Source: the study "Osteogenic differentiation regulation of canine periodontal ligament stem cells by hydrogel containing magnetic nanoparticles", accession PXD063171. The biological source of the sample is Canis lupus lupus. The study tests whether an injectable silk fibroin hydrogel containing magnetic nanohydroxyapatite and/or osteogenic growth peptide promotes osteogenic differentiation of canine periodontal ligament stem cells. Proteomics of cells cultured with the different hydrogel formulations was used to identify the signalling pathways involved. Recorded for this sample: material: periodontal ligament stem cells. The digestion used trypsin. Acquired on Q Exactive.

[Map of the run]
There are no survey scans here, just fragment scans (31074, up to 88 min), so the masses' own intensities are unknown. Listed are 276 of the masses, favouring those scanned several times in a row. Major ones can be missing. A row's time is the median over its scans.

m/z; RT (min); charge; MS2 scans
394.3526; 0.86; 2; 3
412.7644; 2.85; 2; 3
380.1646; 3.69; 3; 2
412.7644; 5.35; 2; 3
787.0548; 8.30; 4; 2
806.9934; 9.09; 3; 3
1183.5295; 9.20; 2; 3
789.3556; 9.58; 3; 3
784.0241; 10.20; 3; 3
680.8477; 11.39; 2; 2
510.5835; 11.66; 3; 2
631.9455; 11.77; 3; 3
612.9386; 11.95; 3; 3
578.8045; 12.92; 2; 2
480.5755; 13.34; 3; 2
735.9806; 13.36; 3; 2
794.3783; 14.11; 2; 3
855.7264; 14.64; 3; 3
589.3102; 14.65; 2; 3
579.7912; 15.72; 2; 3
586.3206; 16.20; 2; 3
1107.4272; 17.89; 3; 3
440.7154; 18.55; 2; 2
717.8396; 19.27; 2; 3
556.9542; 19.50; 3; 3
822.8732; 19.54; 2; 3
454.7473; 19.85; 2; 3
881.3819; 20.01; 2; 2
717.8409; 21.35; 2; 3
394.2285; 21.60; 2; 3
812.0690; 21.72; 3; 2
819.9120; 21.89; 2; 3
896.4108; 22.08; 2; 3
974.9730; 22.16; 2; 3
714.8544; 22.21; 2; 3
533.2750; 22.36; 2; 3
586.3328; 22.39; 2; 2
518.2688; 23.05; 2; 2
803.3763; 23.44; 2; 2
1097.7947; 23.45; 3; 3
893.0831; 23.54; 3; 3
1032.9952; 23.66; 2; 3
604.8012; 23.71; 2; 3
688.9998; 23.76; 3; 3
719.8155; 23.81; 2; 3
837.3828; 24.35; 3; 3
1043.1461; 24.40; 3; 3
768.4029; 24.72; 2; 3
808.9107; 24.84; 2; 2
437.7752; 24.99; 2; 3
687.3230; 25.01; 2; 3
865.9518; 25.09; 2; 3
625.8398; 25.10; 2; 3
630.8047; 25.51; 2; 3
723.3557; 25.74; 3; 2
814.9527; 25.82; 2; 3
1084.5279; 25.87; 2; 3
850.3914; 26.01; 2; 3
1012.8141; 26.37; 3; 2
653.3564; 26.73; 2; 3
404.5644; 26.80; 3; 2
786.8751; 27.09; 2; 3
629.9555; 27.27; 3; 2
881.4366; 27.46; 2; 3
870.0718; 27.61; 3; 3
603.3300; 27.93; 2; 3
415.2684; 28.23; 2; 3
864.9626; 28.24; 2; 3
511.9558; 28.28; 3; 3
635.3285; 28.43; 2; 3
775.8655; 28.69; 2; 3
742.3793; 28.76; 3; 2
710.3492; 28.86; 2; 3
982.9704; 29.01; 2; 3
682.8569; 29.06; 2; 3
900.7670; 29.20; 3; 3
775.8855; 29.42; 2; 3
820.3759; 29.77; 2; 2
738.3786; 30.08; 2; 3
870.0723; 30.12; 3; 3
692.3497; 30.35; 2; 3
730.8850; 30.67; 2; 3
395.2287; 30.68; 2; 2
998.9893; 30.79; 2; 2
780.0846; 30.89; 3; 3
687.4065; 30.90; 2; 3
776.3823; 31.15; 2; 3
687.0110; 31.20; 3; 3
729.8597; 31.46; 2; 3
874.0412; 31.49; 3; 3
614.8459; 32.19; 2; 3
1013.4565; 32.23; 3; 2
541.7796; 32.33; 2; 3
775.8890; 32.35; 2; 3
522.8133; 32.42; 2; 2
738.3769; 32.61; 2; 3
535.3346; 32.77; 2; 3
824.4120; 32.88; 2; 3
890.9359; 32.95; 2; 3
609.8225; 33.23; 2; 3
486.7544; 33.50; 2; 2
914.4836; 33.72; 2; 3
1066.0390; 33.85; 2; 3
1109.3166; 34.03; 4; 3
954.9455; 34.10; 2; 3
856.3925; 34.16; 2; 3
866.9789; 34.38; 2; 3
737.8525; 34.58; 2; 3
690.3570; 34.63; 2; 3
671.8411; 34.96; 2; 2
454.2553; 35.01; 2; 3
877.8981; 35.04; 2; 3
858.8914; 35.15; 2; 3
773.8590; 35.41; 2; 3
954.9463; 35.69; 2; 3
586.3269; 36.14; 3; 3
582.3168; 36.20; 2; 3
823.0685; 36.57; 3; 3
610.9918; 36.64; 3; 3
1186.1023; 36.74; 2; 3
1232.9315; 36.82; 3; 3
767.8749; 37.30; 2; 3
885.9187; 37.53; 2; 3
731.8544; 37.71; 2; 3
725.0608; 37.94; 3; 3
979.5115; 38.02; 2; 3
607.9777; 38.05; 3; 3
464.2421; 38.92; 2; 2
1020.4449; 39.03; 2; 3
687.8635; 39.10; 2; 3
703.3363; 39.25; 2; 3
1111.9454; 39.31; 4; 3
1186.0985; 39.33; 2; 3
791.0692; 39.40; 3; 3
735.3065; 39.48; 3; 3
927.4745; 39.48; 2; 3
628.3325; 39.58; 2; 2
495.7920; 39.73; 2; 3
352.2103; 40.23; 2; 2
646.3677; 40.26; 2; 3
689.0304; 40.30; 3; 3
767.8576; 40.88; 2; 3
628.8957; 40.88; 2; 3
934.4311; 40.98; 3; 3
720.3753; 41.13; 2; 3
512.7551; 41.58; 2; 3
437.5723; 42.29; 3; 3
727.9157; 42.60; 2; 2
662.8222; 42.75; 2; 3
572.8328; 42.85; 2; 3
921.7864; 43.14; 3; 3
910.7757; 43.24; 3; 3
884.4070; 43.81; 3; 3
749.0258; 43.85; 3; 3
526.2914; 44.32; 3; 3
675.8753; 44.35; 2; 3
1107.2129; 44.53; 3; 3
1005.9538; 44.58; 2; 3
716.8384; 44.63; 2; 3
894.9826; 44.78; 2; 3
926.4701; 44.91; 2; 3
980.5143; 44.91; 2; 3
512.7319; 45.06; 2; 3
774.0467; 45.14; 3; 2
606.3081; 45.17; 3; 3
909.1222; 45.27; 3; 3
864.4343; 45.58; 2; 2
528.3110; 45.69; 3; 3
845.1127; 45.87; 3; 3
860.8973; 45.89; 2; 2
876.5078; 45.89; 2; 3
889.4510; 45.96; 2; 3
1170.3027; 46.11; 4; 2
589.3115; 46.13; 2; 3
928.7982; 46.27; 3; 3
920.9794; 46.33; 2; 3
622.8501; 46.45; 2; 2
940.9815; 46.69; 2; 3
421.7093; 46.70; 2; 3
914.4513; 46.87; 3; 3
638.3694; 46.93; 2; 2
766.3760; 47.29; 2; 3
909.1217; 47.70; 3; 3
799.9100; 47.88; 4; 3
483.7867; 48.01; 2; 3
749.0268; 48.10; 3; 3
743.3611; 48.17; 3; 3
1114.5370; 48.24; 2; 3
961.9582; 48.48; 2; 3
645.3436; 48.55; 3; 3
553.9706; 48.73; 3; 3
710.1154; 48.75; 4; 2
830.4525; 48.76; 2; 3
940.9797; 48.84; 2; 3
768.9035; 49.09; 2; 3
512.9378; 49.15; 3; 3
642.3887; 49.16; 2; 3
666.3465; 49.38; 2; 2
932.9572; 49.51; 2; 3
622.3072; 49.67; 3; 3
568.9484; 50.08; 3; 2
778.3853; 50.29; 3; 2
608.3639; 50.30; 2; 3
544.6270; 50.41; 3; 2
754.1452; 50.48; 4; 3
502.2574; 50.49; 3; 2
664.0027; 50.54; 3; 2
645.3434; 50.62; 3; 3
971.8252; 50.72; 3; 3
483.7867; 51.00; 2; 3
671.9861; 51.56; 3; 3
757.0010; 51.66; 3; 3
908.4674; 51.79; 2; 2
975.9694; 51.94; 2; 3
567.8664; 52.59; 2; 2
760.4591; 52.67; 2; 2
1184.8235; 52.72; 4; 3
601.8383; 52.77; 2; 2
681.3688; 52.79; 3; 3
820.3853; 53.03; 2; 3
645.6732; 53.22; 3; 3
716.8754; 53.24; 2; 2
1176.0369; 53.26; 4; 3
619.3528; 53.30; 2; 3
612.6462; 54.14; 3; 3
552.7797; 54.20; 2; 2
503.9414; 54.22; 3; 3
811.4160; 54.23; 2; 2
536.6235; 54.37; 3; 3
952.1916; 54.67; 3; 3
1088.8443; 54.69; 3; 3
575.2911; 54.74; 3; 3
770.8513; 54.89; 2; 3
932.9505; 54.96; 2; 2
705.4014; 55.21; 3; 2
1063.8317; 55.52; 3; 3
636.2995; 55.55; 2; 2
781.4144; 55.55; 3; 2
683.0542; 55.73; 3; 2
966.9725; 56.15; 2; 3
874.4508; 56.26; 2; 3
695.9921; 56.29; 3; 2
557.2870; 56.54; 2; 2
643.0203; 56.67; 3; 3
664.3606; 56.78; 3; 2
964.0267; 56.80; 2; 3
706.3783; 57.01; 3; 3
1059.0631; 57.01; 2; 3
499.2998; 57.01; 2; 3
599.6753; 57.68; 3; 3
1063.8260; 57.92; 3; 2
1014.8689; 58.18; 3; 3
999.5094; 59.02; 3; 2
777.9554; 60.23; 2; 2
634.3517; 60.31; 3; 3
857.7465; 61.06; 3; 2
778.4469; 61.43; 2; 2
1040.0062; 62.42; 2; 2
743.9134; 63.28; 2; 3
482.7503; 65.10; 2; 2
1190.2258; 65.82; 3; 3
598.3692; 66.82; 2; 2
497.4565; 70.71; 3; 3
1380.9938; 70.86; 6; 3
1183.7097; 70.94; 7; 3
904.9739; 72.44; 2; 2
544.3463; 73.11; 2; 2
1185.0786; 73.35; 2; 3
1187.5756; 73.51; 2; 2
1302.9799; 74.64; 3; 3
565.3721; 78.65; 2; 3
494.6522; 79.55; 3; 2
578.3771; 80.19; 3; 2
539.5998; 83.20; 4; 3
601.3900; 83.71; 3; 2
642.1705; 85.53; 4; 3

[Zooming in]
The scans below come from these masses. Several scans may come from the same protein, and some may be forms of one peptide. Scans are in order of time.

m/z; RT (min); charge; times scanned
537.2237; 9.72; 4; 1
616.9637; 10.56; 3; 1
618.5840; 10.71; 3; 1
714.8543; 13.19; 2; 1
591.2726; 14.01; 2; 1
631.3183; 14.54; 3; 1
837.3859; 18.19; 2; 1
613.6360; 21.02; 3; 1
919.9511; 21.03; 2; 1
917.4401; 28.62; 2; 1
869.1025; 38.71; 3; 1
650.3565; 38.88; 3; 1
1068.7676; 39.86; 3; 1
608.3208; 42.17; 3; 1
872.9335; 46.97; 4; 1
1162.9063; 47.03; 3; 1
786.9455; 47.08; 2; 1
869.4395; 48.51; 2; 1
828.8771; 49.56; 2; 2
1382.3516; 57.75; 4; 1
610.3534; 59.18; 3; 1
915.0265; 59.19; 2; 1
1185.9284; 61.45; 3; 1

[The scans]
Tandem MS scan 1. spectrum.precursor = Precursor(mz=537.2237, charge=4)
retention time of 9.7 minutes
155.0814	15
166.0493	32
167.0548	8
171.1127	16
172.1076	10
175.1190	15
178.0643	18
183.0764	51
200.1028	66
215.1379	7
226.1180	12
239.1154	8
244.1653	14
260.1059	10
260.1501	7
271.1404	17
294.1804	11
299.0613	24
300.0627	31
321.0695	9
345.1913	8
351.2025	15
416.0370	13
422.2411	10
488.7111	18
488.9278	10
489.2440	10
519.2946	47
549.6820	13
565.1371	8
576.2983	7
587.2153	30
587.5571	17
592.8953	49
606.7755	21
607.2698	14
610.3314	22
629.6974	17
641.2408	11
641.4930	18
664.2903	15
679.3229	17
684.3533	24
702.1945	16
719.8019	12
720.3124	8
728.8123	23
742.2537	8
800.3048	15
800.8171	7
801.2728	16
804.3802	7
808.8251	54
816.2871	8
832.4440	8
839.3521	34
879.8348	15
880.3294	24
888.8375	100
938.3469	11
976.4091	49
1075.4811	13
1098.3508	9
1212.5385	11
Ranking:
* AQAVC(cam)C(cam)EDHVHC(cam)C(cam)PAGFK, probability 0.99
What each peak is: 171.1127: int. AV | 172.1076: a(2) | 183.0764: b(2)-NH3 | 200.1028: b(2) | 226.1180: int. PAG | 260.1059: int. VC(cam) | 260.1501: y(5) 2+ | 271.1404: b(3) | 294.1804: y(2) | 321.0695: int. C(cam)C(cam) | 351.2025: y(3) | 422.2411: y(4) | 488.7111: y(8) 2+ | 519.2946: y(5) | 565.1371: int. C(cam)C(cam)ED | 592.8953: y(14) 3+ | 606.7755: y(10) 2+ | 664.2903: y(11) 2+ | 679.3229: y(6) | 719.8019: y(12)-H2O 2+ | 728.8123: y(12) 2+ | 800.3048: y(13)-NH3 2+ | 808.8251: y(13) 2+ | 839.3521: y(7) | 879.8348: y(14)-H2O 2+ | 880.3294: y(14)-NH3 2+ | 888.8375: y(14) 2+ | 976.4091: y(8) | 1075.4811: y(9) | 1212.5385: y(10)

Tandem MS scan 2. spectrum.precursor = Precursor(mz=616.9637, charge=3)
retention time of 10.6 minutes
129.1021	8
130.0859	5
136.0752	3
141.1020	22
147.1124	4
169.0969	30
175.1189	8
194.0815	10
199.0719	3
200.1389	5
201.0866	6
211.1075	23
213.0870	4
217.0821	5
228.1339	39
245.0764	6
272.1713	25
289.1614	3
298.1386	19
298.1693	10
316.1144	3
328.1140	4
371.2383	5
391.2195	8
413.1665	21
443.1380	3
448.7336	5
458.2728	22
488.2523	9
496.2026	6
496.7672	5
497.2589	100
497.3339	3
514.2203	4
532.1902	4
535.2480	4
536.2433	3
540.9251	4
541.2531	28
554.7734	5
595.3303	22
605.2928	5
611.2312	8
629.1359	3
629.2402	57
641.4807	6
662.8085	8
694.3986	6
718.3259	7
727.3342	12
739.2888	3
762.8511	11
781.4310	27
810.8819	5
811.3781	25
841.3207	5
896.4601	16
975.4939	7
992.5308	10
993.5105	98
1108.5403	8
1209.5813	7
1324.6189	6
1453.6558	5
Ranking:
* VQPAEDTDPN(deam)SVHSVPR, probability 0.99
What each peak is: 141.1020: int. PA-CO | 169.0969: int. PA | 175.1189: y(1) | 199.0719: int. DT-H2O | 200.1389: a(2) | 201.0866: int. AE | 211.1075: b(2)-NH3 | 213.0870: int. DP | 217.0821: int. DT | 228.1339: b(2) | 245.0764: int. ED | 272.1713: y(2) | 289.1614: y(5)-H2O 2+ | 298.1386: int. PAE | 298.1693: y(5) 2+ | 316.1144: int. AED | 328.1140: int. DPN(deam) | 371.2383: y(3) | 391.2195: y(7) 2+ | 413.1665: int. PAED | 448.7336: y(8) 2+ | 458.2728: y(4) | 488.2523: y(9)-H2O 2+ | 497.2589: y(9) 2+ | 536.2433: int. PN(deam)SVH | 541.2531: y(15) 3+ | 554.7734: y(10) 2+ | 595.3303: y(5) | 605.2928: y(11) 2+ | 629.2402: int. PAEDTD | 662.8085: y(12) 2+ | 694.3986: y(6) | 718.3259: y(13)-H2O 2+ | 727.3342: y(13) 2+ | 762.8511: y(14) 2+ | 781.4310: y(7) | 811.3781: y(15) 2+ | 896.4601: y(8) | 975.4939: y(9)-H2O | 993.5105: y(9) | 1108.5403: y(10) | 1209.5813: y(11) | 1324.6189: y(12) | 1453.6558: y(13)

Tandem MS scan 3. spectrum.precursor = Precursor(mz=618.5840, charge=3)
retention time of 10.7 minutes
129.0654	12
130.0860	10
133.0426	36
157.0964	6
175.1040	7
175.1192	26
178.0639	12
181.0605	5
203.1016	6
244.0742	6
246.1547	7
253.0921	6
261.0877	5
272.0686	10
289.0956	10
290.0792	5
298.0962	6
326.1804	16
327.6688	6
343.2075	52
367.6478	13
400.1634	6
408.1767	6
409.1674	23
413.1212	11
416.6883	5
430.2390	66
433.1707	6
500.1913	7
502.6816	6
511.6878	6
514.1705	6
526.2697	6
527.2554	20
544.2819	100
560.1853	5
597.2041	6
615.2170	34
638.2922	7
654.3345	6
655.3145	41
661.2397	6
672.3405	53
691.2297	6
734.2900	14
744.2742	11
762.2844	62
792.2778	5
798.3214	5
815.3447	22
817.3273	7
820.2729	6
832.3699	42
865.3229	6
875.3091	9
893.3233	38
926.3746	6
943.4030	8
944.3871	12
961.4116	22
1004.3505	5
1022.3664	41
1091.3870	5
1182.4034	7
Ranking:
* TTC(cam)HDFMEC(cam)QNSPAR, probability 0.99
What each peak is: 133.0426: Imm-C(cam) | 175.1192: y(1) | 203.1016: b(2) | 246.1547: y(2) | 253.0921: int. HD | 261.0877: int. ME | 272.0686: int. EC(cam)-H2O | 289.0956: int. C(cam)Q | 290.0792: int. EC(cam) | 298.0962: int. C(cam)H | 326.1804: y(3)-NH3 | 327.6688: y(6)-H2O 2+ | 343.2075: y(3) | 408.1767: y(7)-NH3 2+ | 413.1212: int. C(cam)HD | 416.6883: y(7) 2+ | 430.2390: y(4) | 500.1913: b(4) | 502.6816: b(8)-H2O 2+ | 511.6878: b(8) 2+ | 514.1705: int. TC(cam)HD | 526.2697: y(5)-H2O | 527.2554: y(5)-NH3 | 544.2819: y(5) | 597.2041: b(5)-H2O | 615.2170: b(5) | 654.3345: y(6)-H2O | 655.3145: y(6)-NH3 | 672.3405: y(6) | 734.2900: a(6) | 744.2742: b(6)-H2O | 762.2844: b(6) | 815.3447: y(7)-NH3 | 832.3699: y(7) | 875.3091: b(7)-H2O | 893.3233: b(7) | 943.4030: y(8)-H2O | 944.3871: y(8)-NH3 | 961.4116: y(8) | 1004.3505: b(8)-H2O | 1022.3664: b(8) | 1182.4034: b(9)

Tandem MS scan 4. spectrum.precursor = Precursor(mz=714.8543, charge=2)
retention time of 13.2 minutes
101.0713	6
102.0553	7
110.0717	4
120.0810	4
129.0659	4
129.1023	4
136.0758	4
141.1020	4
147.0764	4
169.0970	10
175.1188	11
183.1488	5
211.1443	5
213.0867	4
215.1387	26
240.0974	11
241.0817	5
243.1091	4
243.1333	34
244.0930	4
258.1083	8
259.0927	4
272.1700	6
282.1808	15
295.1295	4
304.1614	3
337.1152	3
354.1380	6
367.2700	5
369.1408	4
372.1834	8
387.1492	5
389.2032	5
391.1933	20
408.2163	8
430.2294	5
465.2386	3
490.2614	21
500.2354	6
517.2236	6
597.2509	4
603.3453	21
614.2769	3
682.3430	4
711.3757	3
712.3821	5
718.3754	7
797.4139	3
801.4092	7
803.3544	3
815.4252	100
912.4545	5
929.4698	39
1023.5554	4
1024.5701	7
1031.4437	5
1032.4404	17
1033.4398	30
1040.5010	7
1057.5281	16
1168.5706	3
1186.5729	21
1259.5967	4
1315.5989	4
Ranking:
* LEEQNPDIVSER, probability 0.99
What each peak is: 101.0713: Imm-Q | 102.0553: Imm-E | 175.1188: y(1) | 213.0867: int. PD | 215.1387: a(2) | 240.0974: int. EQ-H2O | 241.0817: int. EE-H2O | 243.1091: int. QN | 243.1333: b(2) | 258.1083: int. EQ | 259.0927: int. EE | 304.1614: y(2) | 369.1408: int. EEQ-H2O | 387.1492: int. EEQ | 391.1933: y(3) | 408.2163: y(7) 2+ | 465.2386: y(8) 2+ | 490.2614: y(4) | 500.2354: b(4) | 597.2509: b(5)-NH3 | 603.3453: y(5) | 614.2769: b(5) | 718.3754: y(6) | 797.4139: y(7)-H2O | 815.4252: y(7) | 929.4698: y(8) | 1040.5010: y(9)-NH3 | 1057.5281: y(9) | 1186.5729: y(10)

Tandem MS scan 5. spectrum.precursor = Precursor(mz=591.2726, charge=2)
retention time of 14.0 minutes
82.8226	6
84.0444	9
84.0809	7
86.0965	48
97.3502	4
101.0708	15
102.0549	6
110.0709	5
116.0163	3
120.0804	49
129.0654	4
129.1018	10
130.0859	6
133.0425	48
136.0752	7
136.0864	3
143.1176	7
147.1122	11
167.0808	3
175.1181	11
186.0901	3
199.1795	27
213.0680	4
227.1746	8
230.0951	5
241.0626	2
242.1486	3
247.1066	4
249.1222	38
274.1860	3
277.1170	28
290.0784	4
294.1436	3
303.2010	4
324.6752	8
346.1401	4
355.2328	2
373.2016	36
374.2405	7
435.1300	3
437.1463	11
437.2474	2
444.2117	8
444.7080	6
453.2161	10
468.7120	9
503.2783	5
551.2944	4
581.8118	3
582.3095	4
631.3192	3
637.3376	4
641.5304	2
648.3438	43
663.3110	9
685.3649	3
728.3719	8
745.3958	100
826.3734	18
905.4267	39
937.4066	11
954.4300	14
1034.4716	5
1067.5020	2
Ranking:
* FEC(cam)PPNYVR, probability 0.99
What each peak is: 84.0444: Imm-E-H2O | 102.0549: Imm-E | 120.0804: Imm-F | 133.0425: Imm-C(cam) | 136.0752: Imm-Y | 175.1181: y(1) | 249.1222: a(2) | 274.1860: y(2) | 277.1170: b(2) | 290.0784: int. EC(cam) | 324.6752: y(5) 2+ | 373.2016: y(6) 2+ | 437.1463: b(3) | 437.2474: y(3) | 444.7080: y(7)-NH3 2+ | 453.2161: y(7) 2+ | 551.2944: y(4) | 631.3192: y(5)-NH3 | 648.3438: y(5) | 728.3719: y(6)-NH3 | 745.3958: y(6) | 905.4267: y(7) | 1034.4716: y(8)

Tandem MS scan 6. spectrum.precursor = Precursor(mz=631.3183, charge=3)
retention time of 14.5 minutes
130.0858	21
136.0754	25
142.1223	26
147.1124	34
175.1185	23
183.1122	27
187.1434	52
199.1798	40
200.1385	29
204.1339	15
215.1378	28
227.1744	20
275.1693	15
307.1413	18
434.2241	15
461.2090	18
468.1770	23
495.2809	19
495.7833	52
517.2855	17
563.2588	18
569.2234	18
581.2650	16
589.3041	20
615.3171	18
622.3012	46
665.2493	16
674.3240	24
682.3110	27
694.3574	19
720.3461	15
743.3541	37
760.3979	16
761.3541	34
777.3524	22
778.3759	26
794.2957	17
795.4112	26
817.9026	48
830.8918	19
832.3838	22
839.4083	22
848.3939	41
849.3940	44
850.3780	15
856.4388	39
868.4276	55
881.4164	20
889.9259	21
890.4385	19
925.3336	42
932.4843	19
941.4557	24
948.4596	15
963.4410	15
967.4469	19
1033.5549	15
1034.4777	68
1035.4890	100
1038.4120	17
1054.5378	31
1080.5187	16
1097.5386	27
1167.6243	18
Ranking: unknown

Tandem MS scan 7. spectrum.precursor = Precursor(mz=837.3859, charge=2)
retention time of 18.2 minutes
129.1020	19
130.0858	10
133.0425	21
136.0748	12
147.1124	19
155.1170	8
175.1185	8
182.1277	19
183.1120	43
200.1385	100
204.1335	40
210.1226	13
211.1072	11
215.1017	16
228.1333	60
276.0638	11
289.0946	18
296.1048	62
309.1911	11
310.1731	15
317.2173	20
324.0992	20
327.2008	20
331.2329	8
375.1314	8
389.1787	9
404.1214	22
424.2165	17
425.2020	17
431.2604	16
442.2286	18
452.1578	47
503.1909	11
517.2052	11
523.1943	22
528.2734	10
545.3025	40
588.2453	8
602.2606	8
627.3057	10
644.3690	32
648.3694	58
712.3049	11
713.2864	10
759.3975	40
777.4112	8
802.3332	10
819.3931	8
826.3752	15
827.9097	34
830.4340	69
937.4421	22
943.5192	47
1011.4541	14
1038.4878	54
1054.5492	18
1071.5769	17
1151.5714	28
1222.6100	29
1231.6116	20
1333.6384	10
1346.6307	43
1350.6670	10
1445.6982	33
Ranking:
* C(cam)YQALTC(cam)EPGYALK, probability 0.99
What each peak is: 129.1020: y(1)-H2O | 130.0858: y(1)-NH3 | 133.0425: a(1) | 136.0748: Imm-Y | 147.1124: y(1) | 296.1048: a(2) | 324.0992: b(2) | 331.2329: y(3) | 389.1787: int. PGYA | 452.1578: b(3) | 523.1943: b(4) | 648.3694: y(6) | 759.3975: y(7)-H2O | 777.4112: y(7) | 937.4421: y(8) | 1038.4878: y(9) | 1151.5714: y(10) | 1222.6100: y(11) | 1333.6384: y(12)-NH3 | 1350.6670: y(12)
Looks chimeric with: QVVDC(cam)QLADVNNIGK (2+, m/z 836.92): 204.1335: y(2) | 228.1333: b(2) | 317.2173: y(3) | 327.2008: b(3) | 431.2604: y(4) | 442.2286: b(4) | 545.3025: y(5) | 602.2606: b(5) | 644.3690: y(6) | 830.4340: y(8) | 943.5192: y(9) | 1071.5769: y(10) | 1231.6116: y(11) | 1346.6307: y(12) | 1445.6982: y(13)

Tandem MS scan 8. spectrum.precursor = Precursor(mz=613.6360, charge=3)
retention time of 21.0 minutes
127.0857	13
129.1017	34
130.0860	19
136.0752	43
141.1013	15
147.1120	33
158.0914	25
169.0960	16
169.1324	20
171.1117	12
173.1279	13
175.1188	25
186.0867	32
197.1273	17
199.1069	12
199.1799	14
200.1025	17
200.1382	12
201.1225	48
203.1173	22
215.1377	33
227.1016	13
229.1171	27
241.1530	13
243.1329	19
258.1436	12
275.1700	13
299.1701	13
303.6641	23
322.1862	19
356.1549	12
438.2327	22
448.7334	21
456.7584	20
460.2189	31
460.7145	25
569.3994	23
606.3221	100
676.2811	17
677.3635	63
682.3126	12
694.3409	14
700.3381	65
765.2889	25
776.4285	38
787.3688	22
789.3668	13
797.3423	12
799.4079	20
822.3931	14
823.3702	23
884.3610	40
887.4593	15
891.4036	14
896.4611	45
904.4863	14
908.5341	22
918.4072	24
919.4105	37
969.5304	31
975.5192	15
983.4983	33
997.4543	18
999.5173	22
Ranking:
* NASTFEDVAQVAPAYQK, probability 0.99
What each peak is: 129.1017: y(1)-H2O | 130.0860: y(1)-NH3 | 136.0752: Imm-Y | 147.1120: y(1) | 158.0914: a(2) | 186.0867: b(2) | 258.1436: y(2)-NH3 | 275.1700: y(2) | 299.1701: int. VAQ | 303.6641: y(5) 2+ | 356.1549: b(4)-H2O | 438.2327: y(3) | 460.2189: int. PAYQ | 606.3221: y(5) | 677.3635: y(6) | 776.4285: y(7) | 887.4593: y(8)-NH3 | 904.4863: y(8) | 975.5192: y(9)

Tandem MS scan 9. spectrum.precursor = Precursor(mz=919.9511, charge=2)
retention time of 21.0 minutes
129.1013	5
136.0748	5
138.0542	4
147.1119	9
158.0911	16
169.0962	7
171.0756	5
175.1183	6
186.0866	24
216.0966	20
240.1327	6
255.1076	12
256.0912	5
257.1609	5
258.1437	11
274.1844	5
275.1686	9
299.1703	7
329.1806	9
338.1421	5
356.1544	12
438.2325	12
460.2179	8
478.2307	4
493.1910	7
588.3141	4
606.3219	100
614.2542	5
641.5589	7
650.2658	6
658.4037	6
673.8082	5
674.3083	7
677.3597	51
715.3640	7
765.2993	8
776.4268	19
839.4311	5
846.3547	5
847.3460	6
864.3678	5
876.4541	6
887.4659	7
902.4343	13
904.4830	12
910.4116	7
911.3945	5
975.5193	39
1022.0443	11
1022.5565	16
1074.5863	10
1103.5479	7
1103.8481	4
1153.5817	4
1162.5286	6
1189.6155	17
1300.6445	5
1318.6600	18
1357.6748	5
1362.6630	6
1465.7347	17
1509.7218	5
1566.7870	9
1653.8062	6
Same neutral mass as scan 8, at another charge and at about the same time. The peaks in common include scan 8's y(1), y(2), y(3), y(5), y(6), y(7), y(8) and y(9).
Ranking:
* NASTFEDVAQVAPAYQK, probability 0.99
What each peak is: 129.1013: y(1)-H2O | 136.0748: Imm-Y | 147.1119: y(1) | 158.0911: a(2) | 169.0962: int. AP | 186.0866: b(2) | 240.1327: int. APA | 255.1076: b(3)-H2O | 256.0912: b(3)-NH3 | 257.1609: y(2)-H2O | 258.1437: y(2)-NH3 | 275.1686: y(2) | 299.1703: int. VAQ | 356.1544: b(4)-H2O | 438.2325: y(3) | 460.2179: int. PAYQ | 493.1910: int. TFED | 606.3219: y(5) | 677.3597: y(6) | 765.2993: b(7) | 776.4268: y(7) | 846.3547: b(8)-H2O | 847.3460: b(8)-NH3 | 864.3678: b(8) | 887.4659: y(8)-NH3 | 904.4830: y(8) | 975.5193: y(9) | 1074.5863: y(10) | 1162.5286: b(11) | 1189.6155: y(11) | 1300.6445: y(12)-H2O | 1318.6600: y(12) | 1465.7347: y(13) | 1566.7870: y(14) | 1653.8062: y(15)

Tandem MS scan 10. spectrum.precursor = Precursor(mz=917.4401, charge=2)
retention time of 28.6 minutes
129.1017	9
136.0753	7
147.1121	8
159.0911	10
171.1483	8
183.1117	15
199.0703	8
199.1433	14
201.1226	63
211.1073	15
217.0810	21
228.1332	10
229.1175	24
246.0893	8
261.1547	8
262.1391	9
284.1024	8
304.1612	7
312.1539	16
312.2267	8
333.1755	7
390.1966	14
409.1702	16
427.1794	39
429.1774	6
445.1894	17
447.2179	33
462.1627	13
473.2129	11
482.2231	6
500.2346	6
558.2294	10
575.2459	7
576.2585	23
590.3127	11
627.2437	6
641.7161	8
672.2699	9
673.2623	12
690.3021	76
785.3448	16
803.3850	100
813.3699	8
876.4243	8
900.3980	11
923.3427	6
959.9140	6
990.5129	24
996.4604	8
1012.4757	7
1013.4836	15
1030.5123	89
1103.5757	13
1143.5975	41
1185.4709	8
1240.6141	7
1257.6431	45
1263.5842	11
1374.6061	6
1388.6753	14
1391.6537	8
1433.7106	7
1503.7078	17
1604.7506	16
Ranking:
* EVTDMNLNIINEGGADK via the M+1 peak, probability 0.99
What each peak is: 129.1017: y(1)-H2O | 147.1121: y(1) | 199.0703: int. TD-H2O | 201.1226: a(2) | 211.1073: b(2)-H2O | 217.0810: int. TD | 228.1332: int. NL | 229.1175: b(2) | 246.0893: int. MN | 262.1391: y(2) | 312.1539: b(3)-H2O | 333.1755: y(3) | 390.1966: y(4) | 427.1794: b(4)-H2O | 445.1894: b(4) | 447.2179: y(5) | 462.1627: int. TDMN | 473.2129: int. MNLN | 576.2585: y(6) | 690.3021: y(7) | 785.3448: b(7)-H2O | 803.3850: y(8) | 1012.4757: b(9)-H2O | 1013.4836: y(10)-NH3 | 1030.5123: y(10) | 1143.5975: y(11) | 1240.6141: y(12)-NH3 | 1257.6431: y(12) | 1388.6753: y(13) | 1503.7078: y(14) | 1604.7506: y(15)

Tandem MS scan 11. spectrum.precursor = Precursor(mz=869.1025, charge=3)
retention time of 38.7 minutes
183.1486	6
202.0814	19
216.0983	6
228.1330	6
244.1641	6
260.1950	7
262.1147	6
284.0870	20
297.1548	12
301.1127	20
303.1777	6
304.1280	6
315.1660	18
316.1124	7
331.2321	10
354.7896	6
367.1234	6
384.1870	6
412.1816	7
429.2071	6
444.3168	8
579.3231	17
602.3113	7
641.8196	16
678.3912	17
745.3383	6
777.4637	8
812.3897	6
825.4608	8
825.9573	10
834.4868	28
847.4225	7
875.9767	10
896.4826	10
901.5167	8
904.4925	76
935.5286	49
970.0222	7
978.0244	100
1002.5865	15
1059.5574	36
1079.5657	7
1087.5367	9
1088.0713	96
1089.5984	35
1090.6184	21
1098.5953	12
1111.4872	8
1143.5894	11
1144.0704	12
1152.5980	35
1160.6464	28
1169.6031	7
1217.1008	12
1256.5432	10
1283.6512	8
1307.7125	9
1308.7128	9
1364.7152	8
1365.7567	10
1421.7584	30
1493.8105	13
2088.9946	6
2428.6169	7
Ranking:
* GNEEGYFGTRPLNAYTGVVYLQR via the M+1 peak, probability 0.99
What each peak is: 228.1330: int. LN | 284.0870: b(3)-NH3 | 301.1127: b(3) | 303.1777: y(2) | 316.1124: int. EEG | 579.3231: y(4) | 678.3912: y(5) | 745.3383: b(14)-NH3 2+ | 777.4637: y(6) | 825.4608: y(14) 2+ | 825.9573: y(14) 2+ iso1 | 834.4868: y(7) | 875.9767: y(15) 2+ | 904.4925: y(16) 2+ | 935.5286: y(8) | 978.0244: y(17) 2+ | 1059.5574: y(18) 2+ | 1079.5657: y(19)-NH3 2+ | 1088.0713: y(19) 2+ | 1098.5953: y(9) | 1111.4872: b(10) | 1143.5894: y(20)-H2O 2+ | 1144.0704: y(20)-NH3 2+ | 1152.5980: y(20) 2+ | 1217.1008: y(21) 2+ | 1283.6512: y(11) | 1493.8105: y(13)

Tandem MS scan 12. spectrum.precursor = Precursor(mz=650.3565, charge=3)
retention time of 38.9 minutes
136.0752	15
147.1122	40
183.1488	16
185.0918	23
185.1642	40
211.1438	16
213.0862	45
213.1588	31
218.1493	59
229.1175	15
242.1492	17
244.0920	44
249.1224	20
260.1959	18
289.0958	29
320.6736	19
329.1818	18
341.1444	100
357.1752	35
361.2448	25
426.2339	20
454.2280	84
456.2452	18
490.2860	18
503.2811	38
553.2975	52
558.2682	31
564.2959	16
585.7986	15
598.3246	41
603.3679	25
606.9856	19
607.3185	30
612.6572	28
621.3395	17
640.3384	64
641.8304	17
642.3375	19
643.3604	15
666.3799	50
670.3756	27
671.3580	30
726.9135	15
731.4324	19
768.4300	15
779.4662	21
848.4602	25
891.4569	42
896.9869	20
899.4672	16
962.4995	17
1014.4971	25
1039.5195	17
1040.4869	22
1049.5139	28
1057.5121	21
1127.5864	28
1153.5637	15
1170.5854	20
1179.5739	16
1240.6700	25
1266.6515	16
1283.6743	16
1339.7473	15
Ranking: no confident match

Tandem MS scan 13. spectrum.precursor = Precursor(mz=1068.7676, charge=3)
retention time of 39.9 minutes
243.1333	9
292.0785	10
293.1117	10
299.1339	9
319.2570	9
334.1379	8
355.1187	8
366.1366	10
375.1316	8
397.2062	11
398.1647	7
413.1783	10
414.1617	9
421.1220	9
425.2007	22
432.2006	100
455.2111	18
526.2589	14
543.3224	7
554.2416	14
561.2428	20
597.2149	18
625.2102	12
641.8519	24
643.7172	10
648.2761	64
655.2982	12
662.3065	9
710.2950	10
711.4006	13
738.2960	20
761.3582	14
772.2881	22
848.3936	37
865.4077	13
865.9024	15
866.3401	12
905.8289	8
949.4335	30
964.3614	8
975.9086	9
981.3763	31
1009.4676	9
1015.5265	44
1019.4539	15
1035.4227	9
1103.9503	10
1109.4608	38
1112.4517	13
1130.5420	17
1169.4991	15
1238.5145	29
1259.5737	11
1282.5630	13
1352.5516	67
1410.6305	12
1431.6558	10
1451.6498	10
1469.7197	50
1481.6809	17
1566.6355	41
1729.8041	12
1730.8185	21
Ranking:
* C(cam)MEGFLQDPEGNC(cam)VDVNEC(cam)TSLSEPC(cam)R via the M+1 peak, probability 0.80
* C(cam)MEGFLQDPEGN(deam)C(cam)VDVNEC(cam)TSLSEPC(cam)R, probability 0.15
Either deamidation, or the instrument picked a heavier isotope.
What each peak is, assuming the first: 292.0785: b(2) | 334.1379: int. EGF | 375.1316: int. C(cam)VD | 398.1647: int. PEGN | 421.1220: b(3) | 432.2006: y(3) | 561.2428: y(4) | 597.2149: a(5) | 625.2102: b(5) | 648.2761: y(5) | 710.2950: a(6) | 738.2960: b(6) | 761.3582: y(6) | 848.3936: y(7) | 866.3401: b(7) | 949.4335: y(8) | 964.3614: b(8)-NH3 | 981.3763: b(8) | 1109.4608: y(9) | 1238.5145: y(10) | 1352.5516: y(11) | 1451.6498: y(12) | 1566.6355: y(13)

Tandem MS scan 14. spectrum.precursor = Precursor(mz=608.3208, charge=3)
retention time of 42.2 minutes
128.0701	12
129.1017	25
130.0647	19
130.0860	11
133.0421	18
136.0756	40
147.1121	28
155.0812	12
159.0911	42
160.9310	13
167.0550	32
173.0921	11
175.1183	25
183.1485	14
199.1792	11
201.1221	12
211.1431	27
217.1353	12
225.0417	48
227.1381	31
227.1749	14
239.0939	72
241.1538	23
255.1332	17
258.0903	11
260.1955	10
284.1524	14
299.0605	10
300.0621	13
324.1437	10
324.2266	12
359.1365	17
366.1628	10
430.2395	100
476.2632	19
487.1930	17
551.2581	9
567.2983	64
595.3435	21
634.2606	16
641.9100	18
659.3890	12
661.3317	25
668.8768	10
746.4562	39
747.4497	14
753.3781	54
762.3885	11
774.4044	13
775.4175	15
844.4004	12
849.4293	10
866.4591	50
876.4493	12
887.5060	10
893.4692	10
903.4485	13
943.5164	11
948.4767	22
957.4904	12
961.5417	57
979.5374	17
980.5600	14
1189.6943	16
Ranking:
* C(cam)PTQFPLILWHPSAR, probability 0.99
What each peak is: 133.0421: a(1) | 159.0911: Imm-W | 175.1183: y(1) | 183.1485: int. PL-CO | 199.1792: int. LI-CO | 211.1431: int. PL | 227.1749: int. LI | 258.0903: b(2) | 284.1524: y(5) 2+ | 324.1437: int. WH | 324.2266: int. PLI | 359.1365: b(3) | 430.2395: y(4) | 487.1930: b(4) | 567.2983: y(5) | 595.3435: y(10) 2+ | 634.2606: b(5) | 668.8768: y(11) 2+ | 753.3781: y(6) | 844.4004: b(7) | 849.4293: y(7)-NH3 | 866.4591: y(7) | 957.4904: b(8) | 961.5417: y(8)-H2O | 979.5374: y(8)

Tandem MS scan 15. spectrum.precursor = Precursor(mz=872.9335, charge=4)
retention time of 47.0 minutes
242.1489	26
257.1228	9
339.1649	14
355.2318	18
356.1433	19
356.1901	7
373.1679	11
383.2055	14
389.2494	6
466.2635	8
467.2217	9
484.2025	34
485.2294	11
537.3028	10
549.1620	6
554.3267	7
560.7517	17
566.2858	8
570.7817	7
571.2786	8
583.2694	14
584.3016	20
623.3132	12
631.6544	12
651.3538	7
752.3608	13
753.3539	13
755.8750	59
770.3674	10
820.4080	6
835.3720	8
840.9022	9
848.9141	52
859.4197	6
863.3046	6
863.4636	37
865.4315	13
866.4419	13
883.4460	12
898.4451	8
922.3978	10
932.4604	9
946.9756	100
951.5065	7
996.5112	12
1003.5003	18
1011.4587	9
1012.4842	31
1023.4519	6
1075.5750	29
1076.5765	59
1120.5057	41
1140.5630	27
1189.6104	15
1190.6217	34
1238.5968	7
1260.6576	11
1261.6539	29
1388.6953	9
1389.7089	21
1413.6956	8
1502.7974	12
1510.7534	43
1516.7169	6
Ranking:
* EVQQVGELEPEEQVPVWPSSVHAEVAEDTLR via the M+2 peak, probability 0.99
What each peak is: 257.1228: int. QQ | 339.1649: b(3)-H2O | 356.1433: int. EPE | 356.1901: int. VQQ | 383.2055: int. PVW | 389.2494: y(3) | 467.2217: b(4)-H2O | 484.2025: int. PEEQ | 485.2294: b(4) | 566.2858: y(15) 3+ | 570.7817: y(10) 2+ | 571.2786: y(10) 2+ iso1 | 583.2694: int. PEEQV | 584.3016: b(5) | 623.3132: b(6)-H2O | 631.6544: y(17) 3+ | 752.3608: b(7)-H2O | 755.8750: y(14) 2+ | 770.3674: b(7) | 848.9141: y(15) 2+ | 865.4315: b(8)-H2O | 866.4419: b(8)-H2O iso1 | 883.4460: b(8) | 898.4451: y(16) 2+ | 932.4604: y(8) | 946.9756: y(17) 2+ | 996.5112: y(18) 2+ | 1003.5003: y(9) | 1012.4842: b(9) | 1140.5630: y(10) | 1238.5968: b(11) | 1413.6956: y(13) | 1510.7534: y(14)

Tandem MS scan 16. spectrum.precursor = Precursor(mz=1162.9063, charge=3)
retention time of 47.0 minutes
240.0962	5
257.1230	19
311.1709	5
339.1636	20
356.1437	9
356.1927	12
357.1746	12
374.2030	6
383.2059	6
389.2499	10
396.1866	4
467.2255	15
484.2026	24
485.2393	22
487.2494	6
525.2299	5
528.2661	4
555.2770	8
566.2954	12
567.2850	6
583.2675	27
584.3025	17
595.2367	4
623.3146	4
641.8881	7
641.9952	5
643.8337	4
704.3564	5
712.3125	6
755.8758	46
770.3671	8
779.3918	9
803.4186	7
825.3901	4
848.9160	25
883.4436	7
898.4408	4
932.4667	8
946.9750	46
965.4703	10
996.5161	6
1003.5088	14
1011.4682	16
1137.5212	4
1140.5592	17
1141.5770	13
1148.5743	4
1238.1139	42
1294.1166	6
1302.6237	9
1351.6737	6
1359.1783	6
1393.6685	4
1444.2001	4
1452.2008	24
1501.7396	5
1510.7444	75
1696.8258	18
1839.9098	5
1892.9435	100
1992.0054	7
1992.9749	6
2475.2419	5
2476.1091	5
Ranking:
* EVQQVGELEPEEQVPVWPSSVHAEVAEDTLR, probability 0.99
What each peak is: 257.1230: int. QQ | 339.1636: b(3)-H2O | 356.1437: int. EPE | 356.1927: int. VQQ | 357.1746: b(3) | 383.2059: int. PVW | 389.2499: y(3) | 467.2255: b(4)-H2O | 484.2026: int. PEEQ | 485.2393: b(4) | 487.2494: y(4)-NH3 | 566.2954: b(5)-H2O | 583.2675: int. PEEQV | 584.3025: b(5) | 623.3146: b(6)-H2O | 704.3564: y(6) | 755.8758: y(14) 2+ | 770.3671: b(7) | 803.4186: y(7) | 848.9160: y(15) 2+ | 883.4436: b(8) | 898.4408: y(16) 2+ | 932.4667: y(8) | 946.9750: y(17) 2+ | 996.5161: y(18) 2+ | 1003.5088: y(9) | 1140.5592: y(10) | 1238.1139: y(22) 2+ | 1294.1166: y(23)-NH3 2+ | 1302.6237: y(23) 2+ | 1359.1783: y(24) 2+ | 1452.2008: y(26) 2+ | 1501.7396: y(27) 2+ | 1510.7444: y(14) | 1696.8258: y(15) | 1892.9435: y(17) | 1992.0054: y(18)

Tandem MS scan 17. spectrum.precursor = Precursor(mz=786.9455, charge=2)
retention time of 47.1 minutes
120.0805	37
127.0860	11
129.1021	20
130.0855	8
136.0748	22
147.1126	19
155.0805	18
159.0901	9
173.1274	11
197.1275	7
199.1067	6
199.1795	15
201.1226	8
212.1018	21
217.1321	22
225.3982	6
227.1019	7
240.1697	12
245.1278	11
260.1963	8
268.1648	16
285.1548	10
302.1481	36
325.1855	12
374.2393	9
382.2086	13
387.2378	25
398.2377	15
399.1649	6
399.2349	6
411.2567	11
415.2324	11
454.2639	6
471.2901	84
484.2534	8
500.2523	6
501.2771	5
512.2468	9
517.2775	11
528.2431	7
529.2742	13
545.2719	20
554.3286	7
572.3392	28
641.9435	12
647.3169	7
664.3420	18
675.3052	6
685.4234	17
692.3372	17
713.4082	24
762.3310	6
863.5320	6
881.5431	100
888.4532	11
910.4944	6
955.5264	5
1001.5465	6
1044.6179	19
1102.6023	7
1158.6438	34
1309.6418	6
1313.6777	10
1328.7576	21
Ranking:
* FPGINYPVLTPNIK, probability 0.99
What each peak is: 120.0805: Imm-F | 127.0860: int. PG-CO | 129.1021: y(1)-H2O | 130.0855: y(1)-NH3 | 136.0748: Imm-Y | 147.1126: y(1) | 155.0805: int. PG | 197.1275: int. PV | 199.1067: int. TP | 212.1018: int. PN | 217.1321: a(2) | 245.1278: b(2) | 260.1963: y(2) | 268.1648: int. PGI | 285.1548: int. GIN | 302.1481: b(3) | 325.1855: int. PNI | 374.2393: y(3) | 382.2086: int. PGIN | 387.2378: a(4) | 411.2567: int. PVLT | 415.2324: b(4) | 454.2639: y(4)-NH3 | 471.2901: y(4) | 501.2771: a(5) | 512.2468: b(5)-NH3 | 529.2742: b(5) | 545.2719: int. PGINY | 554.3286: y(5)-H2O | 572.3392: y(5) | 664.3420: a(6) | 675.3052: b(6)-NH3 | 685.4234: y(6) | 692.3372: b(6) | 713.4082: y(13) 2+ | 863.5320: y(8)-H2O | 881.5431: y(8) | 888.4532: b(8) | 1001.5465: b(9) | 1044.6179: y(9) | 1102.6023: b(10) | 1158.6438: y(10) | 1313.6777: b(12) | 1328.7576: y(12)

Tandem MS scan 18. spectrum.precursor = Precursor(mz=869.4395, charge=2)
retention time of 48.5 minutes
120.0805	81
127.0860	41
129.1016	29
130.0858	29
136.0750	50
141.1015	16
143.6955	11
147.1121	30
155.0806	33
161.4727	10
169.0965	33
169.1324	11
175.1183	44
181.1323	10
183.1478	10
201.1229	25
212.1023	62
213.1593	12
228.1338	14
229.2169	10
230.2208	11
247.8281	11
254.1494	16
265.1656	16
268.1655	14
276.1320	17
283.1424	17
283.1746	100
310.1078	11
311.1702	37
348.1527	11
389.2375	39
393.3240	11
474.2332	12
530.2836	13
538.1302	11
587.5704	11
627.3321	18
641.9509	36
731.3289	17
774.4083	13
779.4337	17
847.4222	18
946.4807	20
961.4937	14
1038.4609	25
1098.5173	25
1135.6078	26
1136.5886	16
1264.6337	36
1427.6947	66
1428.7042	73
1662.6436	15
Ranking:
* GPGVYEDLQNYILEK, probability 0.99
What each peak is: 127.0860: a(2) | 129.1016: y(1)-H2O | 130.0858: y(1)-NH3 | 136.0750: Imm-Y | 147.1121: y(1) | 155.0806: b(2) | 212.1023: b(3) | 254.1494: int. PGV | 283.1746: a(4) | 311.1702: b(4) | 389.2375: y(3) | 474.2332: b(5) | 779.4337: y(6) | 1264.6337: y(10) | 1427.6947: y(11) | 1428.7042: y(11) iso1

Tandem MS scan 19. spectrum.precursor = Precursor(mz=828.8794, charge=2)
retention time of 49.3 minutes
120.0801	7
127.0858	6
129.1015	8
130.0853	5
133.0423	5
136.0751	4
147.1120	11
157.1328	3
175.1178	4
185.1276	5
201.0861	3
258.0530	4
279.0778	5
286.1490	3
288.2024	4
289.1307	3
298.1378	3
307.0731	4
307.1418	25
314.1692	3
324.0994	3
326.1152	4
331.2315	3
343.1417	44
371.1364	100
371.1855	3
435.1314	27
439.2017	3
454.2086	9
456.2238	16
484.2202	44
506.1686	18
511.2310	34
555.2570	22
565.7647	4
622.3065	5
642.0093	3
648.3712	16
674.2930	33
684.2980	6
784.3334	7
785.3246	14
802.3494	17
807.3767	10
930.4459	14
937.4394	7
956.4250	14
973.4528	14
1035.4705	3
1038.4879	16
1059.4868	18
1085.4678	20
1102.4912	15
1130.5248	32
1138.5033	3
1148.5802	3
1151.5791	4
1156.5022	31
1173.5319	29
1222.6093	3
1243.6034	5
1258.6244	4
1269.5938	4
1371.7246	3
Ranking:
* C(pyrocam)YQALTC(cam)EPGYALK, probability 0.40
What each peak is: 129.1015: y(1)-H2O | 130.0853: y(1)-NH3 | 133.0423: Imm-C(cam) | 136.0751: Imm-Y | 147.1120: y(1) | 279.0778: a(2) | 307.0731: b(2) | 331.2315: y(3) | 435.1314: b(3) | 506.1686: b(4) | 511.2310: y(9)-NH3 2+ | 648.3712: y(6) | 937.4394: y(8) | 1038.4879: y(9) | 1151.5791: y(10) | 1222.6093: y(11)

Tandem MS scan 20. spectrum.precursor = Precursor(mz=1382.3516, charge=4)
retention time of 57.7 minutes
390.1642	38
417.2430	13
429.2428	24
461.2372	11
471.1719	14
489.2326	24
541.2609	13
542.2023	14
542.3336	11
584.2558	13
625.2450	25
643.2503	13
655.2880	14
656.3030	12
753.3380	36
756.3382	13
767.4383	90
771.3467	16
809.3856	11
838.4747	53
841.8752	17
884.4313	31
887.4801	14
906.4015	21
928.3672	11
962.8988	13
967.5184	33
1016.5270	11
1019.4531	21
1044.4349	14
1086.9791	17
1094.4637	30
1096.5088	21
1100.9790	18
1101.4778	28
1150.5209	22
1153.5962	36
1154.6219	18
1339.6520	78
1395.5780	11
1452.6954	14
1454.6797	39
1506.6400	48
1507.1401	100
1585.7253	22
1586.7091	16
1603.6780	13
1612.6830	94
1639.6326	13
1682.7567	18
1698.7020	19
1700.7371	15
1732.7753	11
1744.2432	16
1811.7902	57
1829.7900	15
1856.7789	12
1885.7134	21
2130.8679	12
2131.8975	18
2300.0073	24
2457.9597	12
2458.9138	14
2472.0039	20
Ranking: no peptide assigned

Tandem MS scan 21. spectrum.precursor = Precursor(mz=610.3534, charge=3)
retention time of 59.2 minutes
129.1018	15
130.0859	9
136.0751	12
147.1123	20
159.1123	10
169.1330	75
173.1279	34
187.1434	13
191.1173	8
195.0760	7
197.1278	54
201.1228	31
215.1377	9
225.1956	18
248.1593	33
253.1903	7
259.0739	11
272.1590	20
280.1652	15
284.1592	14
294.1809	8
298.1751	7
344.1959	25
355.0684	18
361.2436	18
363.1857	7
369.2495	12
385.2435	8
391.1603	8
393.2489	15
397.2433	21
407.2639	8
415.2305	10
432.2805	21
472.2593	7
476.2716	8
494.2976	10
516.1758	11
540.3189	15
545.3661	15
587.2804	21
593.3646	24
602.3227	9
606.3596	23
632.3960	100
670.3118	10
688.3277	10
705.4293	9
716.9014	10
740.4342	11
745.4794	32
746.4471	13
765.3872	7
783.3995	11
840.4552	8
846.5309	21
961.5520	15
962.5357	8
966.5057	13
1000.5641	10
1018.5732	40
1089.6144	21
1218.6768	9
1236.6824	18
Ranking:
* ISPVPVFAGDTISLAITK, probability 0.99
What each peak is: 129.1018: y(1)-H2O | 130.0859: y(1)-NH3 | 147.1123: y(1) | 169.1330: int. PV-CO | 173.1279: a(2) | 187.1434: int. TI-CO | 197.1278: int. PV | 201.1228: b(2) | 215.1377: int. TI | 248.1593: y(2) | 272.1590: int. SLA | 280.1652: b(3)-H2O | 284.1592: int. SPV | 294.1809: int. PVP | 298.1751: b(3) | 344.1959: int. PVF | 361.2436: y(3) | 369.2495: a(4) | 385.2435: int. ISLA | 391.1603: int. FAGD | 393.2489: int. PVPV | 397.2433: b(4) | 415.2305: int. PVFA | 432.2805: y(4) | 494.2976: b(5) | 540.3189: int. PVPVF | 545.3661: y(5) | 587.2804: int. PVFAGD | 593.3646: b(6) | 632.3960: y(6) | 716.9014: y(14) 2+ | 740.4342: b(7) | 745.4794: y(7) | 846.5309: y(8) | 961.5520: y(9) | 1000.5641: y(10)-H2O | 1018.5732: y(10) | 1089.6144: y(11) | 1218.6768: y(12)-H2O | 1236.6824: y(12)

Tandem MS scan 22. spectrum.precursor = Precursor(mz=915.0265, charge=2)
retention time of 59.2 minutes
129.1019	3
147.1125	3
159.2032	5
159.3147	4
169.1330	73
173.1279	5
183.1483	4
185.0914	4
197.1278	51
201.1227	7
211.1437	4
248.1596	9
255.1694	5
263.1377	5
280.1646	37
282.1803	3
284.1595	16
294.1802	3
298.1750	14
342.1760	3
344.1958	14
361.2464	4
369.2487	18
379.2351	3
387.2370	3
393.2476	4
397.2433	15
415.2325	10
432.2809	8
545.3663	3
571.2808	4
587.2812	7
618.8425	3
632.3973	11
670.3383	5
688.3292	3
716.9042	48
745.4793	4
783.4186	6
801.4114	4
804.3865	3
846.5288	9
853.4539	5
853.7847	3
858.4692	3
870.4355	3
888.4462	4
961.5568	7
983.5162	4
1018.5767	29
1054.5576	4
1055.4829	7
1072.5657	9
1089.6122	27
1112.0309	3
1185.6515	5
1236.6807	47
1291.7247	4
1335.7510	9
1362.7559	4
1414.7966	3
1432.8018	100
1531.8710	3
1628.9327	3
The same neutral mass as scan 21, at another charge and at about the same time. Recurring here: scan 21's y(6), y(7), y(8), y(9), y(10), y(11), y(12) and y(14) 2+.
Ranking:
* ISPVPVFAGDTISLAITK, probability 0.99
What each peak is: 129.1019: y(1)-H2O | 147.1125: y(1) | 169.1330: int. PV-CO | 173.1279: a(2) | 185.0914: int. SP | 197.1278: int. PV | 201.1227: b(2) | 248.1596: y(2) | 280.1646: b(3)-H2O | 284.1595: int. SPV | 294.1802: int. PVP | 298.1750: b(3) | 344.1958: int. PVF | 361.2464: y(3) | 369.2487: a(4) | 379.2351: b(4)-H2O | 393.2476: int. PVPV | 397.2433: b(4) | 415.2325: int. PVFA | 432.2809: y(4) | 545.3663: y(5) | 587.2812: int. PVFAGD | 618.8425: y(12) 2+ | 632.3973: y(6) | 716.9042: y(14) 2+ | 745.4793: y(7) | 846.5288: y(8) | 961.5568: y(9) | 983.5162: b(10) | 1018.5767: y(10) | 1089.6122: y(11) | 1236.6807: y(12) | 1335.7510: y(13) | 1414.7966: y(14)-H2O | 1432.8018: y(14) | 1531.8710: y(15) | 1628.9327: y(16)

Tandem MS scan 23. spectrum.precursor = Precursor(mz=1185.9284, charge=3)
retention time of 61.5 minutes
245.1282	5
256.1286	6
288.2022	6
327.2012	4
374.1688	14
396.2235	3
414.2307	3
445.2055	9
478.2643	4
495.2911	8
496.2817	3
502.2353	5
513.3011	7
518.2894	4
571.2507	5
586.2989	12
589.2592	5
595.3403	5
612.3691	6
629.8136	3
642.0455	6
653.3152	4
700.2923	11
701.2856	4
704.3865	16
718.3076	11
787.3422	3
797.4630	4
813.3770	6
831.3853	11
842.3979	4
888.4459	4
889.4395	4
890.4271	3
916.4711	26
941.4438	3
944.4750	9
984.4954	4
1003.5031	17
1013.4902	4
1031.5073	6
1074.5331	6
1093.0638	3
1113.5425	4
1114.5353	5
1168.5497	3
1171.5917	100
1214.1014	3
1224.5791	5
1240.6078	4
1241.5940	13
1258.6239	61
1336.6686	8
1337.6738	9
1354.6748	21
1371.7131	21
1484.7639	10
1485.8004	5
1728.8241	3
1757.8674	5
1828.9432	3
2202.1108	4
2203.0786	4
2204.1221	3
Ranking:
* QVVSVVQDEEAGLPFEAGSELLSPASPDSVTELR, probability 0.99
What each peak is: 245.1282: int. PF | 256.1286: int. SPA | 288.2022: y(2) | 327.2012: b(3) | 374.1688: int. PFE | 396.2235: b(4)-H2O | 414.2307: b(4) | 445.2055: int. PFEA | 495.2911: b(5)-H2O | 513.3011: b(5) | 518.2894: y(4) | 586.2989: y(11) 2+ | 589.2592: int. PFEAGS | 595.3403: b(6)-NH3 | 612.3691: b(6) | 629.8136: y(12) 2+ | 704.3865: y(6) | 916.4711: y(8) | 984.4954: b(9) | 1003.5031: y(9) | 1074.5331: y(10) | 1113.5425: b(10) | 1171.5917: y(11) | 1224.5791: b(12)-NH3 | 1240.6078: y(12)-H2O | 1241.5940: b(12) | 1258.6239: y(12) | 1336.6686: b(13)-H2O | 1337.6738: b(13)-H2O iso1 | 1354.6748: b(13) | 1371.7131: y(13) | 1757.8674: y(17)

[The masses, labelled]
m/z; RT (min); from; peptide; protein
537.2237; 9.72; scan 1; AQAVC(cam)C(cam)EDHVHC(cam)C(cam)PAGFK; GRN
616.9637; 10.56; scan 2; VQPAEDTDPN(deam)SVHSVPR; FBLN2
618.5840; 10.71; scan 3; TTC(cam)HDFMEC(cam)QNSPAR; FBLN2
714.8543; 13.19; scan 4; LEEQNPDIVSER; JAK1
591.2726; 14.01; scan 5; FEC(cam)PPNYVR; FBLN2
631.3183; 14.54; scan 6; no label; -
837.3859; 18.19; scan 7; C(cam)YQALTC(cam)EPGYALK; FBLN2
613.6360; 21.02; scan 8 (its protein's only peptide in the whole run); NASTFEDVAQVAPAYQK; CTTN (rests on one peptide)
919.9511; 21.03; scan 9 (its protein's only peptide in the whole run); NASTFEDVAQVAPAYQK; CTTN (rests on one peptide)
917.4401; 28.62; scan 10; EVTDMNLNIINEGGADK via the M+1 peak; NIBAN2
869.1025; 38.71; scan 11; GNEEGYFGTRPLNAYTGVVYLQR via the M+1 peak; FBLN2
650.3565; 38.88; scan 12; no label; -
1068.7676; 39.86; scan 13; C(cam)MEGFLQDPEGNC(cam)VDVNEC(cam)TSLSEPC(cam)R via the M+1 peak (uncertain); FBLN2
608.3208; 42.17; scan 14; C(cam)PTQFPLILWHPSAR; NIBAN2
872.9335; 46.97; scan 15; EVQQVGELEPEEQVPVWPSSVHAEVAEDTLR via the M+2 peak; TMX4
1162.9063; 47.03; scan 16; EVQQVGELEPEEQVPVWPSSVHAEVAEDTLR; TMX4
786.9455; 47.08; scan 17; FPGINYPVLTPNIK; HMGCL
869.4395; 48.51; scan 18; GPGVYEDLQNYILEK; TMX4
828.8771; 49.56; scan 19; C(pyrocam)YQALTC(cam)EPGYALK (only a guess); FBLN2, if the peptide is right
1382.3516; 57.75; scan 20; no label; -
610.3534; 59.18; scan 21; ISPVPVFAGDTISLAITK; FBLN2
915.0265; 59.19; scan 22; ISPVPVFAGDTISLAITK; FBLN2
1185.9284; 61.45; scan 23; QVVSVVQDEEAGLPFEAGSELLSPASPDSVTELR; NIBAN2

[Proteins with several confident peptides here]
- Scans 2, 3, 5, 7, 11, 13, 21 and 22: 7 peptides of Fibulin-2 (FBLN2, A0A8I3PEZ3). These scans cover residues 465-481, 842-855, 893-919, 1151-1159, 1168-1182 and 1203-1243 of its 1281 residues. Scan 19 may belong here too.
- Scans 10, 14 and 23: 3 peptides of Niban apoptosis regulator 2 (NIBAN2, A0A8I3NCX0). These scans cover residues 155-169, 369-385 and 621-654 of its 746 residues.
- Scans 15, 16 and 18: 2 peptides of Thioredoxin related transmembrane protein 4 (TMX4, A0A8C0PDB6). These scans cover residues 121-135 and 301-331 of its 342 residues.